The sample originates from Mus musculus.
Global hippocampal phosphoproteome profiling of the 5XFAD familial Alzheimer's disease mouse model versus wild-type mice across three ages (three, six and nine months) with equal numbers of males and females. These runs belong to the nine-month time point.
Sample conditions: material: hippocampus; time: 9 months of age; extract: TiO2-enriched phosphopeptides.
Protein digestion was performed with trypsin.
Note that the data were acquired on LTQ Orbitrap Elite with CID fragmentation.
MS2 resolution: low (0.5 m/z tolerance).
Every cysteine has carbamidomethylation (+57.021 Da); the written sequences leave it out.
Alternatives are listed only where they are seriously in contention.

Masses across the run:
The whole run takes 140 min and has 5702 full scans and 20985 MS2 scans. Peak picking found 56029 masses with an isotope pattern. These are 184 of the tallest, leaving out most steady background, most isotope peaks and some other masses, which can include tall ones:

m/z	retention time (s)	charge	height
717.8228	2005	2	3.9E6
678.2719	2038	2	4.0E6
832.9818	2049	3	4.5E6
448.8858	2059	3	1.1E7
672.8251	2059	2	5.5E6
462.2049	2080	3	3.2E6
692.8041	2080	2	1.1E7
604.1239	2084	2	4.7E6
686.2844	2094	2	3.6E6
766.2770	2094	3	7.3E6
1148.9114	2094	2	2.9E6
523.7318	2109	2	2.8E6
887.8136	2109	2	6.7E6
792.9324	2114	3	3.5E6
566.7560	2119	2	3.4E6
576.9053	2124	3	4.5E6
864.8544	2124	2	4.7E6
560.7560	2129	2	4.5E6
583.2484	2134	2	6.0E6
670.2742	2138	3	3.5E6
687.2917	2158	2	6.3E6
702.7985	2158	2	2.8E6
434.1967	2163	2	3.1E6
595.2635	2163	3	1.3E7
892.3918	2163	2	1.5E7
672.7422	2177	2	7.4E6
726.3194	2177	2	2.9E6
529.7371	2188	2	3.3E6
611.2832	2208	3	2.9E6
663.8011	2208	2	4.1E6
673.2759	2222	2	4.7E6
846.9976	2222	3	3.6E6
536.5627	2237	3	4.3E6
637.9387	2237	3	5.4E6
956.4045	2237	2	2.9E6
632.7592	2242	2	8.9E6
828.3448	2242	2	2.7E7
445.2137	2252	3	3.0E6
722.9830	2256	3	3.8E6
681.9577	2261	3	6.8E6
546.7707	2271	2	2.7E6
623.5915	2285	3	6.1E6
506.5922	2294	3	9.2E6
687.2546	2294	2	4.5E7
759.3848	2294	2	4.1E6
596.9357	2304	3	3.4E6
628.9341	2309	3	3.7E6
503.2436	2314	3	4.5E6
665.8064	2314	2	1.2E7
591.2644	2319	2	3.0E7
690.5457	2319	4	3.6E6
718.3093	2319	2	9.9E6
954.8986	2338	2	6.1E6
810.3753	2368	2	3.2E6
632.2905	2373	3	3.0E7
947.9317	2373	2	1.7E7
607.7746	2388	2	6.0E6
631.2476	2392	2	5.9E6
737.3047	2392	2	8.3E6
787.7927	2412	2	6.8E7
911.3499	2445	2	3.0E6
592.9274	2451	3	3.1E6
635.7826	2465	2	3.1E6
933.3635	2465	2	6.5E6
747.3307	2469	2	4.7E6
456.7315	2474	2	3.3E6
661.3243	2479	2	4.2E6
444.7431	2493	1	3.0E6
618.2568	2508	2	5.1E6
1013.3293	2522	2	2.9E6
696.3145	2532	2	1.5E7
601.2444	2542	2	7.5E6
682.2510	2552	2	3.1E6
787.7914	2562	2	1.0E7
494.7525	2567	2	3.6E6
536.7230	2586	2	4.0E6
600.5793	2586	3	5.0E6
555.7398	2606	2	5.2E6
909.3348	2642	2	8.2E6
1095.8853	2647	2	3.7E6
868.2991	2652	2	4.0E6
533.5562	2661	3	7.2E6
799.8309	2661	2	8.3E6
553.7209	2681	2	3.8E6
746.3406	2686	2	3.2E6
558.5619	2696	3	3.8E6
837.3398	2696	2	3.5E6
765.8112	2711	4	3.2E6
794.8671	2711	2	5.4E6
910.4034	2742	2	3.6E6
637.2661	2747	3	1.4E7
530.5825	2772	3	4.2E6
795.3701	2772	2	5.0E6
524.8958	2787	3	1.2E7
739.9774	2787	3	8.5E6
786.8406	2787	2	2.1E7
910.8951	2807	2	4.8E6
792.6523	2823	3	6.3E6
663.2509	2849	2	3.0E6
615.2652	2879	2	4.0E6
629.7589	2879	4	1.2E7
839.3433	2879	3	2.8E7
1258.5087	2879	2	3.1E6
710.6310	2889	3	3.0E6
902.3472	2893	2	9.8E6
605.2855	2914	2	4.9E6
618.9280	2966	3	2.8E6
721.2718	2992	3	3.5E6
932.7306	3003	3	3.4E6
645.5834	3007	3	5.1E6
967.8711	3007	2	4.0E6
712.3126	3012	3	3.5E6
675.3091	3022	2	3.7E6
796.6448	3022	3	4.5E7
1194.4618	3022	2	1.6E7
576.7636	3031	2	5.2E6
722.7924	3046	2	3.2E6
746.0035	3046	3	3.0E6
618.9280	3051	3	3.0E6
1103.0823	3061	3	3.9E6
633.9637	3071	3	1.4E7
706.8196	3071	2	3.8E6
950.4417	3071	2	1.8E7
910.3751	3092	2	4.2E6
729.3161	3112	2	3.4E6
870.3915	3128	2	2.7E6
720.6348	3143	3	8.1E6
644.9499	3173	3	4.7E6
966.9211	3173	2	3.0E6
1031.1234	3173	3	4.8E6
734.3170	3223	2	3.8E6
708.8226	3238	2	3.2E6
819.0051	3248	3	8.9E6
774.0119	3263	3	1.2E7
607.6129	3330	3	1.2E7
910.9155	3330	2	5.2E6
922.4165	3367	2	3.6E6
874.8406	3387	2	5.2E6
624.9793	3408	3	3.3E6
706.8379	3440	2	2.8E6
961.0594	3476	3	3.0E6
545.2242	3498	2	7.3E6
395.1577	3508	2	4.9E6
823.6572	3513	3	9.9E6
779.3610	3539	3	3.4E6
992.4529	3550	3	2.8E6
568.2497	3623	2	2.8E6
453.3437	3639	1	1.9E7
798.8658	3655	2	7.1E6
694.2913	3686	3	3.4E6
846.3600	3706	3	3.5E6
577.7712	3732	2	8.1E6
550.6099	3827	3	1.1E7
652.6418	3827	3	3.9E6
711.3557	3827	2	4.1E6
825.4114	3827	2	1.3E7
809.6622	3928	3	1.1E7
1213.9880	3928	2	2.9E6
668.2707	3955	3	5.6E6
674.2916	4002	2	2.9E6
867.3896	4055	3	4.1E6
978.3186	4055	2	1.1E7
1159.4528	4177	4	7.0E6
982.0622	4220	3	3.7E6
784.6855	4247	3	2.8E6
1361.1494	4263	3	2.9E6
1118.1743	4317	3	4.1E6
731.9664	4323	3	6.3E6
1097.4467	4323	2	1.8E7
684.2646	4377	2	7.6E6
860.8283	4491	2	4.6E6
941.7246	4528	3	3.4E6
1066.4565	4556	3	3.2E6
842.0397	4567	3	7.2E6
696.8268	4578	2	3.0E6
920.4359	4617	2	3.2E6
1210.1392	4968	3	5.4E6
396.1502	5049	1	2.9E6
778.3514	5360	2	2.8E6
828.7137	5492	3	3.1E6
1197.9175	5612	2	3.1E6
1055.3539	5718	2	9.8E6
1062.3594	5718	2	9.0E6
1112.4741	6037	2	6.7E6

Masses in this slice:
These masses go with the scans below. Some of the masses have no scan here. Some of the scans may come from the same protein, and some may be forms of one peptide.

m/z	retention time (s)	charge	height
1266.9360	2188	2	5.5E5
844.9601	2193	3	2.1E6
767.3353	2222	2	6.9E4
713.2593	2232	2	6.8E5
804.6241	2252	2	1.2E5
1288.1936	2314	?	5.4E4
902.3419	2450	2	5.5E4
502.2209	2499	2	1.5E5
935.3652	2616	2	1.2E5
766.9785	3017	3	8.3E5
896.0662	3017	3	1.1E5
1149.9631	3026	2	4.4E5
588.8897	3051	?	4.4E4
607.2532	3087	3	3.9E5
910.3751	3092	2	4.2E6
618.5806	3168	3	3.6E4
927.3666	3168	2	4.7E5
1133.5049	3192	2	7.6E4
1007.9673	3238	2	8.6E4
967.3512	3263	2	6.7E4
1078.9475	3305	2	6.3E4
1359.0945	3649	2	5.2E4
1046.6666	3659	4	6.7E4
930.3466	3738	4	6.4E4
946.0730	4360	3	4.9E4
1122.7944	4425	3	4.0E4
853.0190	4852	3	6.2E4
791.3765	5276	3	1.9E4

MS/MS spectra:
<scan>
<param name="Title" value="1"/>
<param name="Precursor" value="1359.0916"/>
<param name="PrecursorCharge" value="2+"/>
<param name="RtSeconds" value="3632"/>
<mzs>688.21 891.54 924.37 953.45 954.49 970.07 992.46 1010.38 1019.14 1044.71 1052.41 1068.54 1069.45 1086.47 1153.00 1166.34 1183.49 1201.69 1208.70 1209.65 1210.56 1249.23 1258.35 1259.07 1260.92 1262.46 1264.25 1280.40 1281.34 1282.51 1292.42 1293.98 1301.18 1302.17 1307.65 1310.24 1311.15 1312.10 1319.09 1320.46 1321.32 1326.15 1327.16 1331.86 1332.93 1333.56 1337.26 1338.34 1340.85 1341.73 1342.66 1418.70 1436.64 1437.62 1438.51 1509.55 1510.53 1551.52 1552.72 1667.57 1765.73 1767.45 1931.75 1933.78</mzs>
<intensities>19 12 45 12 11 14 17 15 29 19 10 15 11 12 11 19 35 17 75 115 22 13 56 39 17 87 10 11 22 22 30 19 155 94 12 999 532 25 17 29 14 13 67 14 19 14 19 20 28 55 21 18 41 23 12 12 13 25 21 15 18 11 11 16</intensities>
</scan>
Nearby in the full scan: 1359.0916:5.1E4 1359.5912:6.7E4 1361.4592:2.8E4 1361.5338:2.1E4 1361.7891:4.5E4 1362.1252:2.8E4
Annotated peaks: y14 (1436.64), y15 +D (1551.52), y23 2+ (1258.35), b11 (1281.34), y13-NH3 (1320.46), y19-H3PO4 (1931.75), b9-H3PO4 (953.45), b10-H3PO4 (1068.54), b11-H3PO4 (1183.49), b12-H3PO4 (1282.51), a8 (924.37), prec-H3PO4 2+ (1310.24), b10-H3PO4 M+1 (1069.45), y13-NH3 M+1 (1321.32), y14 M+1 (1437.62), y15 M+1 (1552.72)
Peptide: SDISERPS(ph)VDDVESETGSTGALETR (0.90); SDIS(ph)ERPSVDDVESETGSTGALETR (0.05)
These differ only in where the modification sits.
From: Phospholipid transfer protein C2CD2L (C2cd2l, Q80X80)

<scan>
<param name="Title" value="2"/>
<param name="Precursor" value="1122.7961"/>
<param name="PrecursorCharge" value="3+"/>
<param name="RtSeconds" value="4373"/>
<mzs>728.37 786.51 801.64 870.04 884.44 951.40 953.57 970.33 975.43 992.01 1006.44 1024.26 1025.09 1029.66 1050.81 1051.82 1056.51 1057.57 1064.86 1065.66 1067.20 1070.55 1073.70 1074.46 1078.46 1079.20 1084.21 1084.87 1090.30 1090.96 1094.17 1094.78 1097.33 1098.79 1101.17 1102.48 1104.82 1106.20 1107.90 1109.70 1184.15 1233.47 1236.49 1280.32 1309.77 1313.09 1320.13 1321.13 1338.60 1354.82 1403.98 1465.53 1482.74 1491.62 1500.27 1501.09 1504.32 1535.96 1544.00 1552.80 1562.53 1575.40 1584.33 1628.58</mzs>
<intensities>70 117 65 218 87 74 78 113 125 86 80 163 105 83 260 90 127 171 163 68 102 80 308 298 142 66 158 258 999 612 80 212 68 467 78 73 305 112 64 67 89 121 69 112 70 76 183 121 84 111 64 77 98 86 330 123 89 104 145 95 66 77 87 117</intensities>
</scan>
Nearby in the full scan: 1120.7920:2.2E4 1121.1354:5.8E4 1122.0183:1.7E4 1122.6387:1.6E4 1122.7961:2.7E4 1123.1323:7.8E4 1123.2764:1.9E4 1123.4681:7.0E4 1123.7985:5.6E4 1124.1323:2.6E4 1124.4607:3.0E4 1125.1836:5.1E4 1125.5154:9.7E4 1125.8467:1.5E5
Annotated peaks: y6 (728.37), y7 +R (884.44), y9 +TV (1084.21), y15 2+ (870.04), y16 2+ +Y (951.40), y18 2+ +ED (1073.70), y23 2+ (1338.60), y26 2+ +PPE (1500.27), y27 2+ +A (1535.96), y28 2+ +P (1584.33), b14 (1465.53), b15 +Y (1628.58), b24 2+ (1320.13), b28 2+ (1552.80), y19-H2O 2+ (1107.90), prec-H3PO4 3+ (1090.30)
Peptide: AQPAPPELNSESEDYS(ph)PSSSETVRSPNS(ph)PF (0.40); AQPAPPELNSESEDYS(ph)PSSSETVRS(ph)PNSPF (0.40)
These differ only in where the modification sits.
From: Serine/threonine-protein kinase DCLK1 (Dclk1, Q9JLM8), if the peptide is right

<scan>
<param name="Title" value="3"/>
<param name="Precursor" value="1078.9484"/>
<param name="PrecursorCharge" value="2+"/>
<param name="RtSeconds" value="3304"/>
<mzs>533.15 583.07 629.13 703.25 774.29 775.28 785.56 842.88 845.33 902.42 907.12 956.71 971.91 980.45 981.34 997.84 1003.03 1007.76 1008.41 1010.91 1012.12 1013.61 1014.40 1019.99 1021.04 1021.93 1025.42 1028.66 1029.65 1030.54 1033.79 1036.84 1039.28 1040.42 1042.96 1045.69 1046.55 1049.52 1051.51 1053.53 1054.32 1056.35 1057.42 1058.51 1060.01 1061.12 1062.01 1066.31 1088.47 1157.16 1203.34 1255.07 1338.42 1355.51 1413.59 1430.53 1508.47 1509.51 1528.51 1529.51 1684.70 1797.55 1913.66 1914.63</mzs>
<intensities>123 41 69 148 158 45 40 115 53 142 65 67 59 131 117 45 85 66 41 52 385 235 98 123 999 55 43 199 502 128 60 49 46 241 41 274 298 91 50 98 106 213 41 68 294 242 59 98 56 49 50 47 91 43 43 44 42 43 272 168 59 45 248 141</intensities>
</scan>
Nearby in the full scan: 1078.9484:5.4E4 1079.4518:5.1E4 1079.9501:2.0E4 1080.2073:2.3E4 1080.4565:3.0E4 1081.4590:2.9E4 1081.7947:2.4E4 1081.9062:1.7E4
Annotated peaks: y5 (533.15), y7 +GL (703.25), y8 +A (774.29), y9 +A (845.33), y10 +G (902.42), y12 +GE (1088.47), y13 +D (1203.34), y16 +GTS(ph) (1528.51), y18 +GV (1684.70), y18 2+ (842.88), b20 (1913.66), y16-H3PO4 (1430.53), b16-H3PO4 (1413.59), prec-H3PO4 2+ (1029.65), y8 M+1 (775.28), y16 M+1 (1529.51), b20 M+1 (1914.63)
Peptide: EDVEGVGTS(ph)DGEGAAGLSSDPK (0.65); EDVEGVGT(ph)SDGEGAAGLSSDPK (0.30)
These differ only in where the modification sits.
From: Anaphase-promoting complex subunit CDC26 (Cdc26, Q99JP4)

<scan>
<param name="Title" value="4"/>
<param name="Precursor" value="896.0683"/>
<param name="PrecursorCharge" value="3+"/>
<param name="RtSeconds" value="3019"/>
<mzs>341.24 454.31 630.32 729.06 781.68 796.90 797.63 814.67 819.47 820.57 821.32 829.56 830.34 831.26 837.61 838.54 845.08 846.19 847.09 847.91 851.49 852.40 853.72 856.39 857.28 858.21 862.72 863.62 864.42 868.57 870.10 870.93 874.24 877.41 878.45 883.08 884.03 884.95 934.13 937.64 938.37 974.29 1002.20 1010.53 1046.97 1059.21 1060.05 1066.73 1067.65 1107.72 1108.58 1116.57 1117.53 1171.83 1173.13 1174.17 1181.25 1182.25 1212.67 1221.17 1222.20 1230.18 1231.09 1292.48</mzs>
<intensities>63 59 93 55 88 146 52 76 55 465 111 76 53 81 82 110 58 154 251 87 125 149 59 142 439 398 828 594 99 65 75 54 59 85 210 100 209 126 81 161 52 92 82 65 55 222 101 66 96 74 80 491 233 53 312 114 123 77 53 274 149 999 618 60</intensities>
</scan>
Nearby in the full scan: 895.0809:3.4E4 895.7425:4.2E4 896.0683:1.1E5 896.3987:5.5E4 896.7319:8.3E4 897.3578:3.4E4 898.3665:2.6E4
Annotated peaks: y5 (630.32), y12 2+ (729.06), y16 2+ (937.64), y17 2+ +E (1002.20), y18 2+ +N (1059.21), y19 2+ +D (1116.57), y20 2+ +L (1173.13), y21 2+ +N (1230.18), y21 3+ (820.57), b3 +IIN (341.24), b4 +L (454.31), y15-H3PO4 2+ (845.08), y19-H3PO4 2+ (1067.65), y21-H3PO4 2+ (1181.25), b11-NH3 (1212.67), b22-H3PO4 2+ or y21-H2O 2+ (1221.17), prec-H3PO4 3+ (862.72)
Peptide: IINLDNESQTTSSS(ph)NNEKPEQEK picked at isotope +1 (0.30); IINLDNESQTTSS(ph)SNNEKPEQEK picked at isotope +1 (0.25); IINLDNESQTTS(ph)SSNNEKPEQEK picked at isotope +1 (0.25); IINLDNESQT(ph)TSSSNNEKPEQEK picked at isotope +1 (0.05)
These differ only in where the modification sits.
From: WD repeat-containing protein 48 (Wdr48, Q8BH57)

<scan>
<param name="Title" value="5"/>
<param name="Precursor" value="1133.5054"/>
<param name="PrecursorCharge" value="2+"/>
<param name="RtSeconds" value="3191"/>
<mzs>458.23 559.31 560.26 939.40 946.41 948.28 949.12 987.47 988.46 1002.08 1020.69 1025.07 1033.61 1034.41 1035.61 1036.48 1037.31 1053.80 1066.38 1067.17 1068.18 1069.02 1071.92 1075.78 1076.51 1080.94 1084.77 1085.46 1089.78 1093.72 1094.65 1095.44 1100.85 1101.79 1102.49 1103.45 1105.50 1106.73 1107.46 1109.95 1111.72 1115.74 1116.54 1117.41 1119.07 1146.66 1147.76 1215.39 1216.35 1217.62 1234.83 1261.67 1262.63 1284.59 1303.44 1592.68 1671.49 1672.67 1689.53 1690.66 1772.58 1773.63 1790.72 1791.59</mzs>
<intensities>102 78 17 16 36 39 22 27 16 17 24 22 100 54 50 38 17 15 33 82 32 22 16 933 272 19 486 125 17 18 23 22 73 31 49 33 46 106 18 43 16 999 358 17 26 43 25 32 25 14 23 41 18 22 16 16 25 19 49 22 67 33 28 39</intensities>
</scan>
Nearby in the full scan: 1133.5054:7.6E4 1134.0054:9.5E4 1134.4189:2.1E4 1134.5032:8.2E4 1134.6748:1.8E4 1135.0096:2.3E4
Annotated peaks: y4 (458.23), y5 +T (559.31), y9 (946.41), y11 +LS (1146.66), y12 +D (1261.67), b9-H2O (987.47), b10-H2O (1102.49), b11-H2O (1215.39), b17-H2O (1790.72), y10 or y19 2+ (1033.61), prec-H3PO4 2+ (1084.77), y5 M+1 (560.26), y11 M+1 (1147.76), b11-H2O M+1 (1216.35), y12 M+1 (1262.63)
Peptide: EAGLS(ph)QSHDDLSNTTATPSVR (0.55); EAGLSQS(ph)HDDLSNTTATPSVR (0.35)
These differ only in where the modification sits.
From: Phospholipid transfer protein C2CD2L (C2cd2l, Q80X80)

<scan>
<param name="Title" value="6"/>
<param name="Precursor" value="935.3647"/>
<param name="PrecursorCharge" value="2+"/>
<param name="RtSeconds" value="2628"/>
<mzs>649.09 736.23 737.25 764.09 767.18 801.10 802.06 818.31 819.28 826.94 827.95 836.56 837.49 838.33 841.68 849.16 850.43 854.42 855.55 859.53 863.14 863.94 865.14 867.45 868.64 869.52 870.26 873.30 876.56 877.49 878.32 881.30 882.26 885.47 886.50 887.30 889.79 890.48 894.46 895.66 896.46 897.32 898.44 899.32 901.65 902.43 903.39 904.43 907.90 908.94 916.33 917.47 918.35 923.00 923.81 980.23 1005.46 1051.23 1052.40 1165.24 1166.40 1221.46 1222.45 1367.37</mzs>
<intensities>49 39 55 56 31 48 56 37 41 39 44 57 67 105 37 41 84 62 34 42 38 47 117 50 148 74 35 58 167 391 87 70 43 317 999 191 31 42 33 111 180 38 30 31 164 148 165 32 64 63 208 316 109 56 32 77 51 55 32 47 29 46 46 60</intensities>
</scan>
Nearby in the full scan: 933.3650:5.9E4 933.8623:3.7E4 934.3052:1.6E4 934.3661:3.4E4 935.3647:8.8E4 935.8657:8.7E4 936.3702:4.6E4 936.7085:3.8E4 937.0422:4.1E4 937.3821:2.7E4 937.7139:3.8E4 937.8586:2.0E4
Annotated peaks: y5 (649.09), y7 +TD (865.14), y8 +D (980.23), y15 2+ (850.43), b8 (819.28), b9 +A (890.48), b10 +D (1005.46), b12 +TD (1221.46), y7-H3PO4 (767.18), b9-NH3 (873.30), prec-H3PO4 2+ (886.50)
Peptide: GLGQM(ox)TTNADTDGDS(ph)YK (0.95)
From: Beta-adducin (Add2, Q9QYB8)

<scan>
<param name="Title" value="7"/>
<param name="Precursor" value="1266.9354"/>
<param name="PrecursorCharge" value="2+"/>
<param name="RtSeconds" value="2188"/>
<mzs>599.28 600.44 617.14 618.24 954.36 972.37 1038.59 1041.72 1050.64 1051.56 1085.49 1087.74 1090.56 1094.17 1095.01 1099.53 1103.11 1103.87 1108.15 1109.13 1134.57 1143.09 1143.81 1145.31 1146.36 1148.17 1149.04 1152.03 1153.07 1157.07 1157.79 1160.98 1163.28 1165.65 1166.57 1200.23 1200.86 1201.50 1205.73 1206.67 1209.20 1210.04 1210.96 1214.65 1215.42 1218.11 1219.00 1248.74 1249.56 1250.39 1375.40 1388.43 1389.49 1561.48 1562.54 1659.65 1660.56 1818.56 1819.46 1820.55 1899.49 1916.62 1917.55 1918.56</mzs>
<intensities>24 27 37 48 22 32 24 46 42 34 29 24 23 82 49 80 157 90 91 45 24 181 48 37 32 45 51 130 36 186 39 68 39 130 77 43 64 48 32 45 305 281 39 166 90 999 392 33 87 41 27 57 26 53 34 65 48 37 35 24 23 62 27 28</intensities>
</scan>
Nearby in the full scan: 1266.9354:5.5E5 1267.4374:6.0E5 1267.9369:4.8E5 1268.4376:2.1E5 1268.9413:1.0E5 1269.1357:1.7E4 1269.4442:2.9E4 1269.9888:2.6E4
Annotated peaks: y10 (1145.31), y12 +DD (1375.40), y14 +GE (1561.48), y17 +PEE (1916.62), y20 2+ +EKE (1152.03), y21 2+ +D (1209.20), b5 (617.14), b8 +PEE (972.37), b12 (1388.43), b14 +RD (1659.65), b19 2+ (1099.53), b20 2+ +D (1157.07), b21 2+ +D (1214.65), y6-H2O (618.24), y17-H3PO4 (1818.56), y19-H3PO4 2+ (1038.59), y20-H3PO4 2+ (1103.11), y20-H2O 2+ (1143.09), b5-H2O (599.28), b8-H2O (954.36), b20-H3PO4 2+ (1108.15), b21-H3PO4 2+ (1165.65), prec-H3PO4 2+ (1218.11), y10 M+1 (1146.36), b12 M+1 (1389.49), y14 M+1 (1562.54), b14 M+1 (1660.56), y17 M+1 (1917.55)
Peptide: DDEKEPEEGEDDRDS(ph)ANGEDDS (0.99)
From: Heterogeneous nuclear ribonucleoproteins C1/C2 (Hnrnpc, Q9Z204)

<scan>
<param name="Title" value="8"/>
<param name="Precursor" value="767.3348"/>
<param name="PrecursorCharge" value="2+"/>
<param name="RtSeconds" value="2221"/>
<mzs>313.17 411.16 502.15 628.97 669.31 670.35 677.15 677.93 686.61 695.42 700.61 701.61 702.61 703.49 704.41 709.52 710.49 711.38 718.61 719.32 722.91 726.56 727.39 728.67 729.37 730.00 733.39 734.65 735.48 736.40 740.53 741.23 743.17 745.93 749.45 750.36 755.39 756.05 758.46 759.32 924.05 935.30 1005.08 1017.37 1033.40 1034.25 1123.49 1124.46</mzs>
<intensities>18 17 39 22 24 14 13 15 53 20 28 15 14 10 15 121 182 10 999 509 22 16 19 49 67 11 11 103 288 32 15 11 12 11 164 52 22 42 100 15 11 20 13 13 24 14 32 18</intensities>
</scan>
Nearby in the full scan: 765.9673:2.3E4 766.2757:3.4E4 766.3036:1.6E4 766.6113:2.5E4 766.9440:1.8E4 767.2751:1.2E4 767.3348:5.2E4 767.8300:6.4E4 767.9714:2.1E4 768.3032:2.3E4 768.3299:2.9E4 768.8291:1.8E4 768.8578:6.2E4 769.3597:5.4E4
Annotated peaks: y6 (709.52), y10 (1123.49), b3-H3PO4 (313.17), b7-H3PO4 (727.39), prec-H3PO4 2+ (718.61), prec-H2O 2+ (758.46), y10 M+1 (1124.46)
Peptide: SRS(ph)PSTESQLM(ox)SK (0.50); S(ph)RSPSTESQLM(ox)SK (0.10)
These differ only in where the modification sits.
From: Beta-adducin (Add2, Q9QYB8), if the peptide is right

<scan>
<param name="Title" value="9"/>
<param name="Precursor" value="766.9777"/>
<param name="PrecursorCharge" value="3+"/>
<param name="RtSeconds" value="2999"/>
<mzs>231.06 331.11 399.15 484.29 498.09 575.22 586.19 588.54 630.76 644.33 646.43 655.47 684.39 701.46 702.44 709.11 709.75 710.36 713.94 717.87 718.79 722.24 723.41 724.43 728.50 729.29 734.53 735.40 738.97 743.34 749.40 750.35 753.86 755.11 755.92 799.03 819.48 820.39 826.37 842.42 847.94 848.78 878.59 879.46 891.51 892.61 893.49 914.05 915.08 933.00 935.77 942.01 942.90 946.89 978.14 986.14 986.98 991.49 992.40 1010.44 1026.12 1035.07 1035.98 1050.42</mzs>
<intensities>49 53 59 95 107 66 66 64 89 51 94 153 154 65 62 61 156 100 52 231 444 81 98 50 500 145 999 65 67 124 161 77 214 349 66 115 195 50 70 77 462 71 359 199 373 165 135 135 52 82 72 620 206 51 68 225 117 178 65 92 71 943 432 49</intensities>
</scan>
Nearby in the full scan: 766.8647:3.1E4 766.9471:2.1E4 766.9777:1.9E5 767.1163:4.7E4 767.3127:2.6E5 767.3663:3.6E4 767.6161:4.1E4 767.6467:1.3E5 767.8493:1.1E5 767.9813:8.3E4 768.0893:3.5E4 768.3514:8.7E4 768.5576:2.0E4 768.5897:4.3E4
Annotated peaks: y3 +PSK (331.11), y4 +S(ph) (498.09), y11 2+ (630.76), y14 2+ +PLS(ph) (819.48), y15 2+ +G (847.94), y16 2+ +S (891.51), y17 2+ +T (942.01), y18 2+ +V (991.49), y19 2+ +S (1035.07), b2 +TE (231.06), y15-H3PO4 2+ (799.03), y16-H3PO4 2+ (842.42), y17-H2O 2+ (933.00), y19-H3PO4 2+ (986.14), y20-H3PO4 2+ (1050.42), b4-H2O (399.15), b7-H2O (644.33), b18-H3PO4 2+ (935.77), prec-H3PO4 3+ (734.53)
Peptide: TESVTSGPLS(ph)PEGS(ph)PSKS(ph)PSK (0.55); TESVTSGPLS(ph)PEGSPS(ph)KS(ph)PSK (0.15); TESVTSGPLS(ph)PEGS(ph)PS(ph)KSPSK (0.10); TESVTSGPLS(ph)PEGS(ph)PSKSPS(ph)K (0.05)
These differ only in where the modification sits.
From: Beta-adducin (Add2, Q9QYB8)

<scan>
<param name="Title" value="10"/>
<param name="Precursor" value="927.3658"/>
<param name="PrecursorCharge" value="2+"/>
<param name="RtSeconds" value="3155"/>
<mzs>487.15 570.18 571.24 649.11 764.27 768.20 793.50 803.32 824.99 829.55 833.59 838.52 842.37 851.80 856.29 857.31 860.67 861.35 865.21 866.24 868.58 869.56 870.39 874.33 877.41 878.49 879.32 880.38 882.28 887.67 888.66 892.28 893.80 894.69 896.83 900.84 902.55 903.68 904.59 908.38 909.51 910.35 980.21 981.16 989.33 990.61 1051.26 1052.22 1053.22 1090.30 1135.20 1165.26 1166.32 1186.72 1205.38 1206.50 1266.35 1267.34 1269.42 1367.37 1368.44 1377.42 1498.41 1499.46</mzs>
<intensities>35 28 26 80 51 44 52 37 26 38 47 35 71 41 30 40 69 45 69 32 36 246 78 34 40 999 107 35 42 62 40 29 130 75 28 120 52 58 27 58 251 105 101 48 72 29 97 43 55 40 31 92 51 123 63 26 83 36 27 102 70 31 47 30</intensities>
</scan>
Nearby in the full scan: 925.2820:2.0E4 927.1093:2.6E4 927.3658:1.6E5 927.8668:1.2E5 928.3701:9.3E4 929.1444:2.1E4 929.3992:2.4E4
Against scan 6, this peptide measures about 16.00 Da lighter. The peaks in common include scan 6's y5, y7 and y8. Moved by the same mass: that scan's b8 to 803.32, b9 to 874.33, b10 to 989.33, b12 to 1205.38.
Annotated peaks: y5 (649.11), y6 +D (764.27), y7 +T (865.21), y8 +D (980.21), y9 +A (1051.26), y10 +N (1165.26), y11 +T (1266.35), y12 +T (1367.37), y13 +M (1498.41), b5 (487.15), b8 +TTN (803.32), b9 +A (874.33), b10 +D (989.33), b11 +T (1090.30), b12 +D (1205.38), b14 +GD (1377.42), y8-H3PO4 (882.28), y12-H3PO4 (1269.42), b6-H2O (570.18), b9-H2O (856.29), b9-NH3 (857.31), prec-H3PO4 2+ (878.49), y7 M+1 (866.24), y8 M+1 (981.16), y9 M+1 (1052.22), y10 M+1 (1166.32), b12 M+1 (1206.50), y11 M+1 (1267.34), y12 M+1 (1368.44), y13 M+1 (1499.46)
Peptide: GLGQMTTNADTDGDS(ph)YK (0.90); GLGQMTTNADTDGDSY(ph)K (0.05)
These differ only in where the modification sits.
From: Beta-adducin (Add2, Q9QYB8)

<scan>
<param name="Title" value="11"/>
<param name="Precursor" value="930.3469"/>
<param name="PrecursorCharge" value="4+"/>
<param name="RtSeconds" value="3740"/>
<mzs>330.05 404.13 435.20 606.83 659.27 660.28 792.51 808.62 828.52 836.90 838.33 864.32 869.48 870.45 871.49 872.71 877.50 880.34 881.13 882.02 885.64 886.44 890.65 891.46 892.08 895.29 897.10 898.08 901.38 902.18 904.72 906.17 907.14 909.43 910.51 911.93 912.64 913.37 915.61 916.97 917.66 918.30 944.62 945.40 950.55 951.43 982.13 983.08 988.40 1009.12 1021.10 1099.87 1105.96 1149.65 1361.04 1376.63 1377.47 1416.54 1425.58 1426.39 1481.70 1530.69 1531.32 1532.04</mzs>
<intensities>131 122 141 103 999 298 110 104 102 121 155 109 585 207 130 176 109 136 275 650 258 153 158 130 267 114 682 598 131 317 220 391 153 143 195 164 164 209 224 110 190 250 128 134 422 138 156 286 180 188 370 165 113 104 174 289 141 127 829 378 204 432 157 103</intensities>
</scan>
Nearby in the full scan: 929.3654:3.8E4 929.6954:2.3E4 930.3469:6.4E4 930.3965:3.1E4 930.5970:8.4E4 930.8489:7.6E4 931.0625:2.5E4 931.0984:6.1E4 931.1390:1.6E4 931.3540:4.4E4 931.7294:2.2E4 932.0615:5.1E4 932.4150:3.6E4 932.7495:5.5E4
Annotated peaks: nothing assigned
Peptide: unassigned

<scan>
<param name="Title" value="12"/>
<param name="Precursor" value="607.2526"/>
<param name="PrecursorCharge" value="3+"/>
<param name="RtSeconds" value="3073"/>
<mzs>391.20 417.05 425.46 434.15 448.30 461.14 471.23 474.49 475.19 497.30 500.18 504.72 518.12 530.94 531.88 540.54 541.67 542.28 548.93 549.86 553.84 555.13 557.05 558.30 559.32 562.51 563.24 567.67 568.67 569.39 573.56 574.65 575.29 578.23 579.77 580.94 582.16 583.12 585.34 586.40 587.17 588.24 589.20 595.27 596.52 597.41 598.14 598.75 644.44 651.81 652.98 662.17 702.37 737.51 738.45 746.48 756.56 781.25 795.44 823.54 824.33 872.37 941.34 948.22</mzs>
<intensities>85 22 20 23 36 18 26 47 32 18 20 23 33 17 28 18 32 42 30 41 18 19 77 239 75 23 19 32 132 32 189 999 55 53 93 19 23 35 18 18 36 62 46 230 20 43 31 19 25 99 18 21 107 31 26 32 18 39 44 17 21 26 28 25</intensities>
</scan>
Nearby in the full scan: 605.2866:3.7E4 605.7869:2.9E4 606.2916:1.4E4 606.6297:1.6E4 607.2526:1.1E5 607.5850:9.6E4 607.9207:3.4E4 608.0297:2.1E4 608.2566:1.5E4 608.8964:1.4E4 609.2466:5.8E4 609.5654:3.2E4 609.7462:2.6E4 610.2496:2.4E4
Annotated peaks: y7 (781.25), y7 2+ (391.20), y8 +S(ph) (948.22), y10 2+ +PL (579.77), y12 2+ +SG (651.81), y13 2+ +T (702.37), y15 2+ +SV (795.44), b4 (417.05), b5 +T (518.12), b9 (872.37), b11 2+ +S(ph)P (568.67), prec-H3PO4 3+ (574.65)
Peptide: TESVTSGPLS(ph)PEGS(ph)PSK (0.75); TESVTSGPLS(ph)PEGSPS(ph)K (0.25)
These differ only in where the modification sits.
From: Beta-adducin (Add2, Q9QYB8)

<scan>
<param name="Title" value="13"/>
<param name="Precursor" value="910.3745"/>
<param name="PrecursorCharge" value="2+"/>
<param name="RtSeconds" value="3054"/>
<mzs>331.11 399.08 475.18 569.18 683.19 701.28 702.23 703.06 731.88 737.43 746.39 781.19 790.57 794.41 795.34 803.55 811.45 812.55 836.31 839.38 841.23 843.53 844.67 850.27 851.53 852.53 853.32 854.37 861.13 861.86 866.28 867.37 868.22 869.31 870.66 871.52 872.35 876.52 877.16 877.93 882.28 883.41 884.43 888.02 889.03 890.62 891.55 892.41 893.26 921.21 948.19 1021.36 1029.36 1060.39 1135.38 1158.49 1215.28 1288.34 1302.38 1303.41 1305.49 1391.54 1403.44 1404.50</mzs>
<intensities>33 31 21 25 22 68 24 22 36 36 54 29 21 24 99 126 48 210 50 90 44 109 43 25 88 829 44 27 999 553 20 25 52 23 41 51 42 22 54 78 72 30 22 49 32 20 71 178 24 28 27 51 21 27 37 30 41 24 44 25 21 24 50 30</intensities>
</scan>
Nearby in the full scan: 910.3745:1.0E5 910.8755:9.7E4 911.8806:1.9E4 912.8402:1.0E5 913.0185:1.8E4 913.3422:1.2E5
Annotated peaks: y3 +PSK (331.11), y7 (781.19), y8 +S(ph) (948.19), y10 +PL (1158.49), y12 +SG (1302.38), y13 +T (1403.44), y15 2+ +SV (795.34), y7-H3PO4 (683.19), y8-H3PO4 (850.27), y10-H3PO4 (1060.39), y13-H3PO4 (1305.49), b4-H2O (399.08), b10-H2O (1021.36), b14-H3PO4 (1391.54), prec-H3PO4 2+ (861.13), y12 M+1 (1303.41)
Peptide: TESVTSGPLS(ph)PEGS(ph)PSK (0.70); TESVTS(ph)GPLS(ph)PEGSPSK (0.20)
These differ only in where the modification sits.
From: Beta-adducin (Add2, Q9QYB8)

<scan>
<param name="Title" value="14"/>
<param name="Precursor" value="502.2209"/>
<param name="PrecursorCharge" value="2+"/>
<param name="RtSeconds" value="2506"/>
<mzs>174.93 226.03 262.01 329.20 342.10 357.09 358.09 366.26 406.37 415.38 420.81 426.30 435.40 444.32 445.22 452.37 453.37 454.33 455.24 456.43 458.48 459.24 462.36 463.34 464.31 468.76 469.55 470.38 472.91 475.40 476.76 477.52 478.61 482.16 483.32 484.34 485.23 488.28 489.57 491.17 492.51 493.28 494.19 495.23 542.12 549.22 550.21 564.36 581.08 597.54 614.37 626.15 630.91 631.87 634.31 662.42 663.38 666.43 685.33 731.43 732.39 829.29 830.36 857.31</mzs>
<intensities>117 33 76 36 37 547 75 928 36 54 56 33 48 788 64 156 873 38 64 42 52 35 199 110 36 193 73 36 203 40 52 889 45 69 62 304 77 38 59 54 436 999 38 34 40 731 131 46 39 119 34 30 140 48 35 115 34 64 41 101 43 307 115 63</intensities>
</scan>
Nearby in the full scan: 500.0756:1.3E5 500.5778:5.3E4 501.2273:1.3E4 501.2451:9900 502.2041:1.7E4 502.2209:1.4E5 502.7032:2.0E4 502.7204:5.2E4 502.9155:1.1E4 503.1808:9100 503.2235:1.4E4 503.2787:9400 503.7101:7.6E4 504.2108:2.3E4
Annotated peaks: y2 +DK (262.01), y4 +SI (462.36), y5 +S (549.22), y6 +I (662.42), y7 +S(ph) (829.29), b2 +SS (174.93), b3 +S(ph) (342.10), b4 +I (455.24), b5 +S (542.12), b8 +SID (857.31), y7-H3PO4 (731.43), y7-H3PO4 2+ (366.26), b4-H3PO4 (357.09), prec-H3PO4 2+ (453.37), prec-H2O 2+ (493.28), y5 M+1 (550.21), y6 M+1 (663.38), y7-H3PO4 M+1 (732.39), y7 M+1 (830.36)
Peptide: SSS(ph)ISSIDK (0.99)
From: Syntaxin-binding protein 5-like (Stxbp5l, Q5DQR4)

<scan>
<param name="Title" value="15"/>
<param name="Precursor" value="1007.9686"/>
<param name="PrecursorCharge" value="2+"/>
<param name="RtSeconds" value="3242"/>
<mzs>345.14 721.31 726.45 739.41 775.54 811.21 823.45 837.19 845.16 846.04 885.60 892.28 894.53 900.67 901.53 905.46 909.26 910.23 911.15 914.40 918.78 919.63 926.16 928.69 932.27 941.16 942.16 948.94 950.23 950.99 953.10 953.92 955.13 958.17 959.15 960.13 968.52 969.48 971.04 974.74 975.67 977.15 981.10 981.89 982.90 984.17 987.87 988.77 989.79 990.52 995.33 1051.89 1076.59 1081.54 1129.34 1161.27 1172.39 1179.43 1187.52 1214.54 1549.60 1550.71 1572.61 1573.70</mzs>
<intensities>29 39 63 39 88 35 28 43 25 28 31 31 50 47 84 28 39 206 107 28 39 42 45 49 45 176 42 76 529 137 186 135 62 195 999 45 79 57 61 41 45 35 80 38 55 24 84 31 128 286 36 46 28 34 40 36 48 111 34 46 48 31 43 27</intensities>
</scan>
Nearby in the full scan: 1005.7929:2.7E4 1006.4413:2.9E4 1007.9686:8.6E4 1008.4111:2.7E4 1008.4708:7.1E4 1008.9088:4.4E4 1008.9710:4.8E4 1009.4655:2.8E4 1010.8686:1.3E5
Annotated peaks: y3 +PTK (345.14), y7 (823.45), y9 +PR (1076.59), y14 2+ (775.54), y16 2+ +GT(ph) (894.53), b15-H3PO4 (1572.61), prec-H3PO4 2+ (959.15), b15-H3PO4 M+1 (1573.70)
Peptide: NLGT(ph)PTSSTPRPSIT(ph)PTK (0.55); NLGT(ph)PTSSTPRPS(ph)ITPTK (0.20)
These differ only in where the modification sits.
From: Phospholipid transfer protein C2CD2L (C2cd2l, Q80X80), if the peptide is right

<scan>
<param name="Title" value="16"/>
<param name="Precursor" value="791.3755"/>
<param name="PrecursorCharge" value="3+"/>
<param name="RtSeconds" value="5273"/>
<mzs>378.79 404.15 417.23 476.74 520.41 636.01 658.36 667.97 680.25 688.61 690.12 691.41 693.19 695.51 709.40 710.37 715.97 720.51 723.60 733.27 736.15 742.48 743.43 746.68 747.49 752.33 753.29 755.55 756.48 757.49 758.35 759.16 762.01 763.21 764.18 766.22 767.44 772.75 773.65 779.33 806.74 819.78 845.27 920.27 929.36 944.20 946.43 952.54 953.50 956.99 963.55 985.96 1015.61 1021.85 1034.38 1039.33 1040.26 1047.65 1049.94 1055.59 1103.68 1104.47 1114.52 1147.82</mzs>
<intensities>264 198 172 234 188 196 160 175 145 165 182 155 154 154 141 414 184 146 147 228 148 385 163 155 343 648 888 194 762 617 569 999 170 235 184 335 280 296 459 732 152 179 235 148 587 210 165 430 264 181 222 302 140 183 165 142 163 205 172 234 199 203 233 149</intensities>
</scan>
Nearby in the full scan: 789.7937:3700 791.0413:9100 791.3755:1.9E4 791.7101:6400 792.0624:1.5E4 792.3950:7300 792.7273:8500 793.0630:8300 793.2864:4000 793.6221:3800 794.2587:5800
Annotated peaks: y3 +LER (417.23), y6 +PLE (756.48), y8 +PV (952.54), y9 2+ +S (520.41), y12 2+ +LND (691.41), y14 2+ +TE (806.74), y16 2+ +S(ph)L (946.43), b12 2+ (710.37), b18 2+ (1034.38), b18-H3PO4 2+ (985.96), b19-H3PO4 2+ (1049.94), y8 M+1 (953.50)
Peptide: TSYQS(ph)LTELNDSPVPLELER picked at isotope +1 (0.30); TSYQSLT(ph)ELNDSPVPLELER picked at isotope +1 (0.20); TS(ph)YQSLTELNDSPVPLELER picked at isotope +1 (0.20); T(ph)SYQSLTELNDSPVPLELER picked at isotope +1 (0.10)
These differ only in where the modification sits.
From: Syntaxin-binding protein 5-like (Stxbp5l, Q5DQR4)

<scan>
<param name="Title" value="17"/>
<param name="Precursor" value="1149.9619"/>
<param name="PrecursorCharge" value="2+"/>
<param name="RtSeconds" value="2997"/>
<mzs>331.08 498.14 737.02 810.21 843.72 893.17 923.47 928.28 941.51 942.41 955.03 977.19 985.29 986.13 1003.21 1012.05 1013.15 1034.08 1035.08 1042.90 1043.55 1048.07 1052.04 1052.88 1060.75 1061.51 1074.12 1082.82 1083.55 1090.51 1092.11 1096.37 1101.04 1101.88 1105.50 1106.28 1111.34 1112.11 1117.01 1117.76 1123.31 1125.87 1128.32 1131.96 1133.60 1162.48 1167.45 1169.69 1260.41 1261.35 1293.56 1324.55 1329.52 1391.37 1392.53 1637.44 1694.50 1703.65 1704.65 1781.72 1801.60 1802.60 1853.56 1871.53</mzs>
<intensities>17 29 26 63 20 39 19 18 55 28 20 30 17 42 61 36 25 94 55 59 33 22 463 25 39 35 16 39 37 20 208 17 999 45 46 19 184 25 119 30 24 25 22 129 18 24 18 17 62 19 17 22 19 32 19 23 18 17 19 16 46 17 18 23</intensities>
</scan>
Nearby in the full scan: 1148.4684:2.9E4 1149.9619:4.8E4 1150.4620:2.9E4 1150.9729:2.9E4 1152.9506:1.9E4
Annotated peaks: y3 +PSK (331.08), y4 +S(ph) (498.14), y7 +PSK (810.21), y8 +S(ph) (977.19), y9 +G (1034.08), y11 +PE (1260.41), y14 +PLS(ph) (1637.44), b17 (1801.60), y11-H3PO4 (1162.48), y12-H3PO4 (1329.52), b10-H3PO4 (941.51), b12-H3PO4 (1167.45), b14-H3PO4 (1391.37), b17-H3PO4 (1703.65), prec-H3PO4 2+ (1101.04), y9 M+1 (1035.08), y11 M+1 (1261.35), b14-H3PO4 M+1 (1392.53), b17-H3PO4 M+1 (1704.65), b17 M+1 (1802.60)
Peptide: TESVTSGPLS(ph)PEGS(ph)PSKS(ph)PSK (0.75); TESVTSGPLS(ph)PEGS(ph)PSKSPS(ph)K (0.10); TESVTSGPLS(ph)PEGSPS(ph)KS(ph)PSK (0.05)
These differ only in where the modification sits.
From: Beta-adducin (Add2, Q9QYB8)

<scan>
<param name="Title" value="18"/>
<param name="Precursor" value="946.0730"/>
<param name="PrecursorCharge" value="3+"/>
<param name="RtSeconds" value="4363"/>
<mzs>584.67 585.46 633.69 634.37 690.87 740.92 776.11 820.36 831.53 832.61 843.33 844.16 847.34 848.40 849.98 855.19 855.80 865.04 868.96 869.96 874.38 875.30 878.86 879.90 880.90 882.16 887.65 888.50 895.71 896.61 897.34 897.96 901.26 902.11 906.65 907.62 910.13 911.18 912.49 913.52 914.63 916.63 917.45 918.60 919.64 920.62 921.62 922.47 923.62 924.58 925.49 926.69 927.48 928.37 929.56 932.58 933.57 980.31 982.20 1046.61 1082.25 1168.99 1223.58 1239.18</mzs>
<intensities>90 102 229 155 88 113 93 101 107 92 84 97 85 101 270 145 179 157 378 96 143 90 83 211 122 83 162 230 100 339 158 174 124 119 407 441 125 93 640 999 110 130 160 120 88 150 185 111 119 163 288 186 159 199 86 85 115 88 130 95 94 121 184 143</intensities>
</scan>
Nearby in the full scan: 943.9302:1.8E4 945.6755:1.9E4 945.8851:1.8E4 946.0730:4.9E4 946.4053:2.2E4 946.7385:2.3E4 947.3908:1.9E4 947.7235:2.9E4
Annotated peaks: y13 2+ (740.92), y16 2+ +GQA (868.96), y17 2+ +L (925.49), y18 2+ +L (982.20), y19 2+ +E (1046.61), b8 (874.38), b18 2+ (912.49), b24-H3PO4 2+ or y23-H2O 2+ (1239.18), prec-H3PO4 3+ (913.52), b8 M+1 (875.30)
Peptide: S(ph)SSCGDAELLGQATLPVGS(ph)PSRPM(ox)SR (0.20); SSS(ph)CGDAELLGQATLPVGS(ph)PSRPM(ox)SR (0.15); SS(ph)SCGDAELLGQATLPVGS(ph)PSRPM(ox)SR (0.15); S(ph)SSCGDAELLGQATLPVGSPSRPM(ox)S(ph)R (0.10)
These differ only in where the modification sits.
From: Phospholipid transfer protein C2CD2L (C2cd2l, Q80X80), if the peptide is right

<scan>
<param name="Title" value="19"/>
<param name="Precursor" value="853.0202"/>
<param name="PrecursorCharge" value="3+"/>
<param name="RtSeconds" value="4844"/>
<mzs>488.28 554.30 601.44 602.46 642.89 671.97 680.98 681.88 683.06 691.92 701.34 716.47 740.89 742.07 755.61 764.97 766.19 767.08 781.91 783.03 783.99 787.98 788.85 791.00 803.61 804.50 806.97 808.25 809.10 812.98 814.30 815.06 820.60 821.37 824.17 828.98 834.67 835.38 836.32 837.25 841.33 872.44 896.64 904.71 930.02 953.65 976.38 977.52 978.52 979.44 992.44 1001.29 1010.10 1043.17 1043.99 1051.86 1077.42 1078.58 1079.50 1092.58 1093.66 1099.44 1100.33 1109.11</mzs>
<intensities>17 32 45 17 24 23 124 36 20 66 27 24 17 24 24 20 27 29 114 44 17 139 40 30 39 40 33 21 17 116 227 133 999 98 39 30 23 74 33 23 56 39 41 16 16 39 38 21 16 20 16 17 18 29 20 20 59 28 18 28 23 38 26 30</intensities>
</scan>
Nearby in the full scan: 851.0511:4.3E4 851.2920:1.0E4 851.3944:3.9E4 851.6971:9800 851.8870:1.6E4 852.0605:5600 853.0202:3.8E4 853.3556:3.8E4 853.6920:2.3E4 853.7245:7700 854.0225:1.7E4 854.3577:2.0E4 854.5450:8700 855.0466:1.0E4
Annotated peaks: y5 (601.44), y6 +D (716.47), y8 +EM (976.38), y9 +T (1077.42), y12 2+ +PGE (680.98), y14 2+ +PS(ph) (812.98), b6 (766.19), b5-H3PO4 (554.30), b12-H3PO4 2+ (691.92), b14-H3PO4 2+ (806.97), b15-H3PO4 2+ (872.44), b19-H3PO4 2+ (1092.58), prec-H3PO4 3+ (820.60), y5 M+1 (602.46), y8 M+1 (977.52), y9 M+1 (1078.58)
Peptide: S(ph)RQSLNS(ph)PS(ph)PGETEMDLLVTR (0.55); SRQS(ph)LNS(ph)PS(ph)PGETEMDLLVTR (0.40)
These differ only in where the modification sits.
From: RIKEN cDNA D430041D05 gene (D430041D05Rik, A0A2R8VKG2)

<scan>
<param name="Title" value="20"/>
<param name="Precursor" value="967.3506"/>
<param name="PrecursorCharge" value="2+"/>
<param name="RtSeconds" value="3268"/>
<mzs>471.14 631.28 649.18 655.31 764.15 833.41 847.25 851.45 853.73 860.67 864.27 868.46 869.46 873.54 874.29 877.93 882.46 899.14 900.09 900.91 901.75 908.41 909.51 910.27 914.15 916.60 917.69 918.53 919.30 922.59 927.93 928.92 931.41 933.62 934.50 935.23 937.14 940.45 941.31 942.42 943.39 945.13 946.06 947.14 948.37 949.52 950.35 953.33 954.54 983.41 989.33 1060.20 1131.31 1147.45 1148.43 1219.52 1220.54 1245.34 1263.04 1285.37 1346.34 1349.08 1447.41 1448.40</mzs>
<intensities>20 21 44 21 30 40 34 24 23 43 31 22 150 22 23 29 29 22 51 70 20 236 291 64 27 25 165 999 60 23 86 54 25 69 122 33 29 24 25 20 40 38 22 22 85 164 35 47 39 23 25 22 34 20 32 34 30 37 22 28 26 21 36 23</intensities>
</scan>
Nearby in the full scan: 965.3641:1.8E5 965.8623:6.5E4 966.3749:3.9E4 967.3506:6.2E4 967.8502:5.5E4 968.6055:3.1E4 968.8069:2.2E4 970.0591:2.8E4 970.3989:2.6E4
Compared with scan 10, this peptide measures about 79.97 Da heavier. The peaks in common include that scan's b9, b10, y5 and y6. Shifted by that mass: scan 10's b12 to 1285.37, y7 to 945.13, y8 to 1060.20, y9 to 1131.31, y10 to 1245.34.
Annotated peaks: y5 (649.18), y6 +D (764.15), y7 +T(ph) (945.13), y8 +D (1060.20), y9 +A (1131.31), y10 +N (1245.34), y11 +T (1346.34), y12 +T (1447.41), b9 (874.29), b10 +D (989.33), b12 +T(ph)D (1285.37), y7-H3PO4 (847.25), y10-H3PO4 (1147.45), prec-H3PO4 2+ (918.53), y7 M+1 (946.06), y12 M+1 (1448.40)
Peptide: GLGQMTTNADT(ph)DGDS(ph)YK (0.65); GLGQMTTNADT(ph)DGDSY(ph)K (0.35)
These differ only in where the modification sits.
From: Beta-adducin (Add2, Q9QYB8)

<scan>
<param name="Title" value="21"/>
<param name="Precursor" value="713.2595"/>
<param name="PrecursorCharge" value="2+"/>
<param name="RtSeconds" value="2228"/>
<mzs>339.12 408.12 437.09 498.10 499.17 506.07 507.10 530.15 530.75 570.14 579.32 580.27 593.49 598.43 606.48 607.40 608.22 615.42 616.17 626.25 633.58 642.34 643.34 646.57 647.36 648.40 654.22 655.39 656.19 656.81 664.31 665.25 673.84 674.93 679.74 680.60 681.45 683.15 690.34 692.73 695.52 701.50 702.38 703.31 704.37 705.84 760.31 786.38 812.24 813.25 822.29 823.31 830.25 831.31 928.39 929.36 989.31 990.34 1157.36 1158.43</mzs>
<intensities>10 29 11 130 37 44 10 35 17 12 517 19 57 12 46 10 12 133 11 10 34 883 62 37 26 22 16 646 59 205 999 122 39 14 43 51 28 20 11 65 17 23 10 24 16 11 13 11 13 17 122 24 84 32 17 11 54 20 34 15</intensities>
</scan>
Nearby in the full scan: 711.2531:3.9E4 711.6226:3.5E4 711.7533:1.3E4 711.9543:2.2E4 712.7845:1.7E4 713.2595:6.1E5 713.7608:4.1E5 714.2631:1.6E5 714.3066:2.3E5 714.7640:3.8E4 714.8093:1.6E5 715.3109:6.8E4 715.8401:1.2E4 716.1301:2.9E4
Annotated peaks: y4 (498.10), y7 +PVQ (822.29), y8 +S(ph) (989.31), y10 +PA (1157.36), y10 2+ (579.32), y10-H3PO4 2+ (530.15), b4-H3PO4 (339.12), b5-H3PO4 (506.07), b8-H3PO4 (830.25), prec-H3PO4 2+ (664.31), y4 M+1 (499.17), b5-H3PO4 M+1 (507.10), y7 M+1 (823.31), b8-H3PO4 M+1 (831.31), y8 M+1 (990.34), y10 M+1 (1158.43)
Peptide: ST(ph)PAS(ph)PVQS(ph)PSK (0.40); S(ph)TPAS(ph)PVQS(ph)PSK (0.35); ST(ph)PAS(ph)PVQSPS(ph)K (0.10); S(ph)TPAS(ph)PVQSPS(ph)K (0.10)
These differ only in where the modification sits.
From: Beta-adducin (Add2, Q9QYB8)

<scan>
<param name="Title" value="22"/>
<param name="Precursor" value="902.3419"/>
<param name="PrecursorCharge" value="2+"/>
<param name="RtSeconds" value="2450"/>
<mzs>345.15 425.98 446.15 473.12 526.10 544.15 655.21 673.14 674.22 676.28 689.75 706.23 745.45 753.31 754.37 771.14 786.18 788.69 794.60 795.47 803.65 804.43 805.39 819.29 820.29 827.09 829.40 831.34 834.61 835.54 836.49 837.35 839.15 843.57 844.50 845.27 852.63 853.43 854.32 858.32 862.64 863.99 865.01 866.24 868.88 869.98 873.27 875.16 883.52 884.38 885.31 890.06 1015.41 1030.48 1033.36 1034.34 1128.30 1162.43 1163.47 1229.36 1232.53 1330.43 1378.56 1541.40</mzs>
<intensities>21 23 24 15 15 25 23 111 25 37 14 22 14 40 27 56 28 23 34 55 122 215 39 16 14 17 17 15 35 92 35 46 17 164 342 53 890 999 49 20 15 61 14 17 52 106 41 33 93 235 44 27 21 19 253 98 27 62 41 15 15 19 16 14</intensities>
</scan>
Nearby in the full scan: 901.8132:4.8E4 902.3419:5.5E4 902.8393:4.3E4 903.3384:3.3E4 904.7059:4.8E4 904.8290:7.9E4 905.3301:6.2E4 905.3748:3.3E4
Annotated peaks: y6 (676.28), y9 +PME (1033.36), y10 +E (1162.43), b3 +S(ph)EE (425.98), b6 +SEE (771.14), b9 +PME (1128.30), b10 +T (1229.36), y9-H2O (1015.41), b5-H3PO4 (544.15), b6-H3PO4 (673.14), b6-H2O (753.31), prec-H3PO4 2+ (853.43), b6-H3PO4 M+1 (674.22), y9 M+1 (1034.34), y10 M+1 (1163.47)
Peptide: S(ph)EESEEPMETDQNAK (0.85)
From: Heat shock 70 kDa protein 4 (Hspa4, Q61316)

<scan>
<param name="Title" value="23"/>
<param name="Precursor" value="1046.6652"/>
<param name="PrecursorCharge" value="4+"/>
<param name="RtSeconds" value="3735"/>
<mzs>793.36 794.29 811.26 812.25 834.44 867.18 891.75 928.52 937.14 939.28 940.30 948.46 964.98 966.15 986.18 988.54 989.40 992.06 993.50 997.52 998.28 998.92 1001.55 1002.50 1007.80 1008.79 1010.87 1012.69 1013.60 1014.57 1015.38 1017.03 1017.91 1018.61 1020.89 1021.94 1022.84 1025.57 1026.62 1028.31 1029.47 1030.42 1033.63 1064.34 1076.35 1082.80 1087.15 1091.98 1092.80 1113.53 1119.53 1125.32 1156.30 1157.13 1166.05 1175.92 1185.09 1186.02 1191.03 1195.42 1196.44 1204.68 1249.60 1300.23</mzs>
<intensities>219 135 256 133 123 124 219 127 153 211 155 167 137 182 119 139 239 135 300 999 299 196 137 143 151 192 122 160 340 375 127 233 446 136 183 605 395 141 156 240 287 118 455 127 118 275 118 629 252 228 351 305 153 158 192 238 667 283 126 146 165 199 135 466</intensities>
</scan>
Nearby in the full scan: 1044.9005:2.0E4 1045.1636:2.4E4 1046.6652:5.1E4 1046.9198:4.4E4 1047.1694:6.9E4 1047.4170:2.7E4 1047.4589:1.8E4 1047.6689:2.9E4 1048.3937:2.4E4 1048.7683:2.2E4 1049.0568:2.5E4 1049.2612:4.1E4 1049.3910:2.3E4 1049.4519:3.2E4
Annotated peaks: y20 2+ (1091.98), y22 2+ +GE (1185.09), y23 2+ +E (1249.60), y24 2+ +T (1300.23), y31 3+ (1125.32), b7 (811.26), b22 2+ (1166.05), y19-H3PO4 2+ (1014.57), b7 M+1 (812.25)
Peptide: FTGYQTIQQQSSSETEGEGGNTADAS(ph)S(ph)EEEGDRVEDGK (0.60); FTGYQTIQQQSSSETEGEGGNT(ph)ADASS(ph)EEEGDRVEDGK (0.10); FTGYQTIQQQSSSETEGEGGNT(ph)ADAS(ph)SEEEGDRVEDGK (0.10)
These differ only in where the modification sits.
From: Hepatoma-derived growth factor-related protein 3 (Hdgfl3, Q9JMG7), if the peptide is right

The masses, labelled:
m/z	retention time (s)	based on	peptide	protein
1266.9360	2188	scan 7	DDEKEPEEGEDDRDS(ph)ANGEDDS	Hnrnpc
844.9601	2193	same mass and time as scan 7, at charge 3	DDEKEPEEGEDDRDS(ph)ANGEDDS	Hnrnpc
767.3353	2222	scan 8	SRS(ph)PSTESQLM(ox)SK (only a guess)	Add2, if the peptide is right
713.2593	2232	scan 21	ST(ph)PAS(ph)PVQS(ph)PSK (site uncertain)	Add2
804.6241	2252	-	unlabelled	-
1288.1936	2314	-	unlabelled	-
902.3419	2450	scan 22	S(ph)EESEEPMETDQNAK	Hspa4
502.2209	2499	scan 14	SSS(ph)ISSIDK	Stxbp5l
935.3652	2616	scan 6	GLGQM(ox)TTNADTDGDS(ph)YK	Add2
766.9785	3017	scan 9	TESVTSGPLS(ph)PEGS(ph)PSKS(ph)PSK (site uncertain)	Add2
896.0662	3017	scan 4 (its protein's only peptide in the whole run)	IINLDNESQTTSSS(ph)NNEKPEQEK picked at isotope +1 (site uncertain)	Wdr48 (rests on one peptide)
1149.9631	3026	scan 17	TESVTSGPLS(ph)PEGS(ph)PSKS(ph)PSK (site uncertain)	Add2
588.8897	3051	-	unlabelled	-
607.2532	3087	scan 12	TESVTSGPLS(ph)PEGS(ph)PSK (site uncertain)	Add2
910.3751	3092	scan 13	TESVTSGPLS(ph)PEGS(ph)PSK (site uncertain)	Add2
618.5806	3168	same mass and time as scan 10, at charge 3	GLGQMTTNADTDGDS(ph)YK (site uncertain)	Add2
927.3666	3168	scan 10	GLGQMTTNADTDGDS(ph)YK (site uncertain)	Add2
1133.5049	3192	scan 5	EAGLS(ph)QSHDDLSNTTATPSVR (site uncertain)	C2cd2l
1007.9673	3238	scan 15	NLGT(ph)PTSSTPRPSIT(ph)PTK (uncertain)	C2cd2l, if the peptide is right
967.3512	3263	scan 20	GLGQMTTNADT(ph)DGDS(ph)YK (site uncertain)	Add2
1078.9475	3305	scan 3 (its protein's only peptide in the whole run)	EDVEGVGTS(ph)DGEGAAGLSSDPK (site uncertain)	Cdc26 (rests on one peptide)
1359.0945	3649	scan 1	SDISERPS(ph)VDDVESETGSTGALETR (site uncertain)	C2cd2l
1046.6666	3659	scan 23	FTGYQTIQQQSSSETEGEGGNTADAS(ph)S(ph)EEEGDRVEDGK (uncertain)	Hdgfl3, if the peptide is right
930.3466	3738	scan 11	unlabelled	-
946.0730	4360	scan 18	S(ph)SSCGDAELLGQATLPVGS(ph)PSRPM(ox)SR (only a guess)	C2cd2l, if the peptide is right
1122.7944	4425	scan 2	AQPAPPELNSESEDYS(ph)PSSSETVRSPNS(ph)PF (only a guess)	Dclk1, if the peptide is right
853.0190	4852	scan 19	S(ph)RQSLNS(ph)PS(ph)PGETEMDLLVTR (site uncertain)	RIKEN cDNA D430041D05 gene (A0A2R8VKG2)
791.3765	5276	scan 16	TSYQS(ph)LTELNDSPVPLELER picked at isotope +1 (site uncertain)	Stxbp5l

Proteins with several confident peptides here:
- Scans 1 and 5: 2 peptides of Phospholipid transfer protein C2CD2L (C2cd2l, Q80X80). These scans cover residues 606-630 and 656-676 of its 706 residues. Scans 15 and 18 may belong here too.
- Scans 6, 9, 10, 12, 13, 17, 20 and 21: 4 peptides of Beta-adducin (Add2, Q9QYB8). These scans cover residues 598-609, 664-680 and 683-703 of its 725 residues. Scan 8 may belong here too.
- Scans 14 and 16: 2 peptides of Syntaxin-binding protein 5-like (Stxbp5l, Q5DQR4). These scans cover residues 723-742 and 817-825 of its 1185 residues.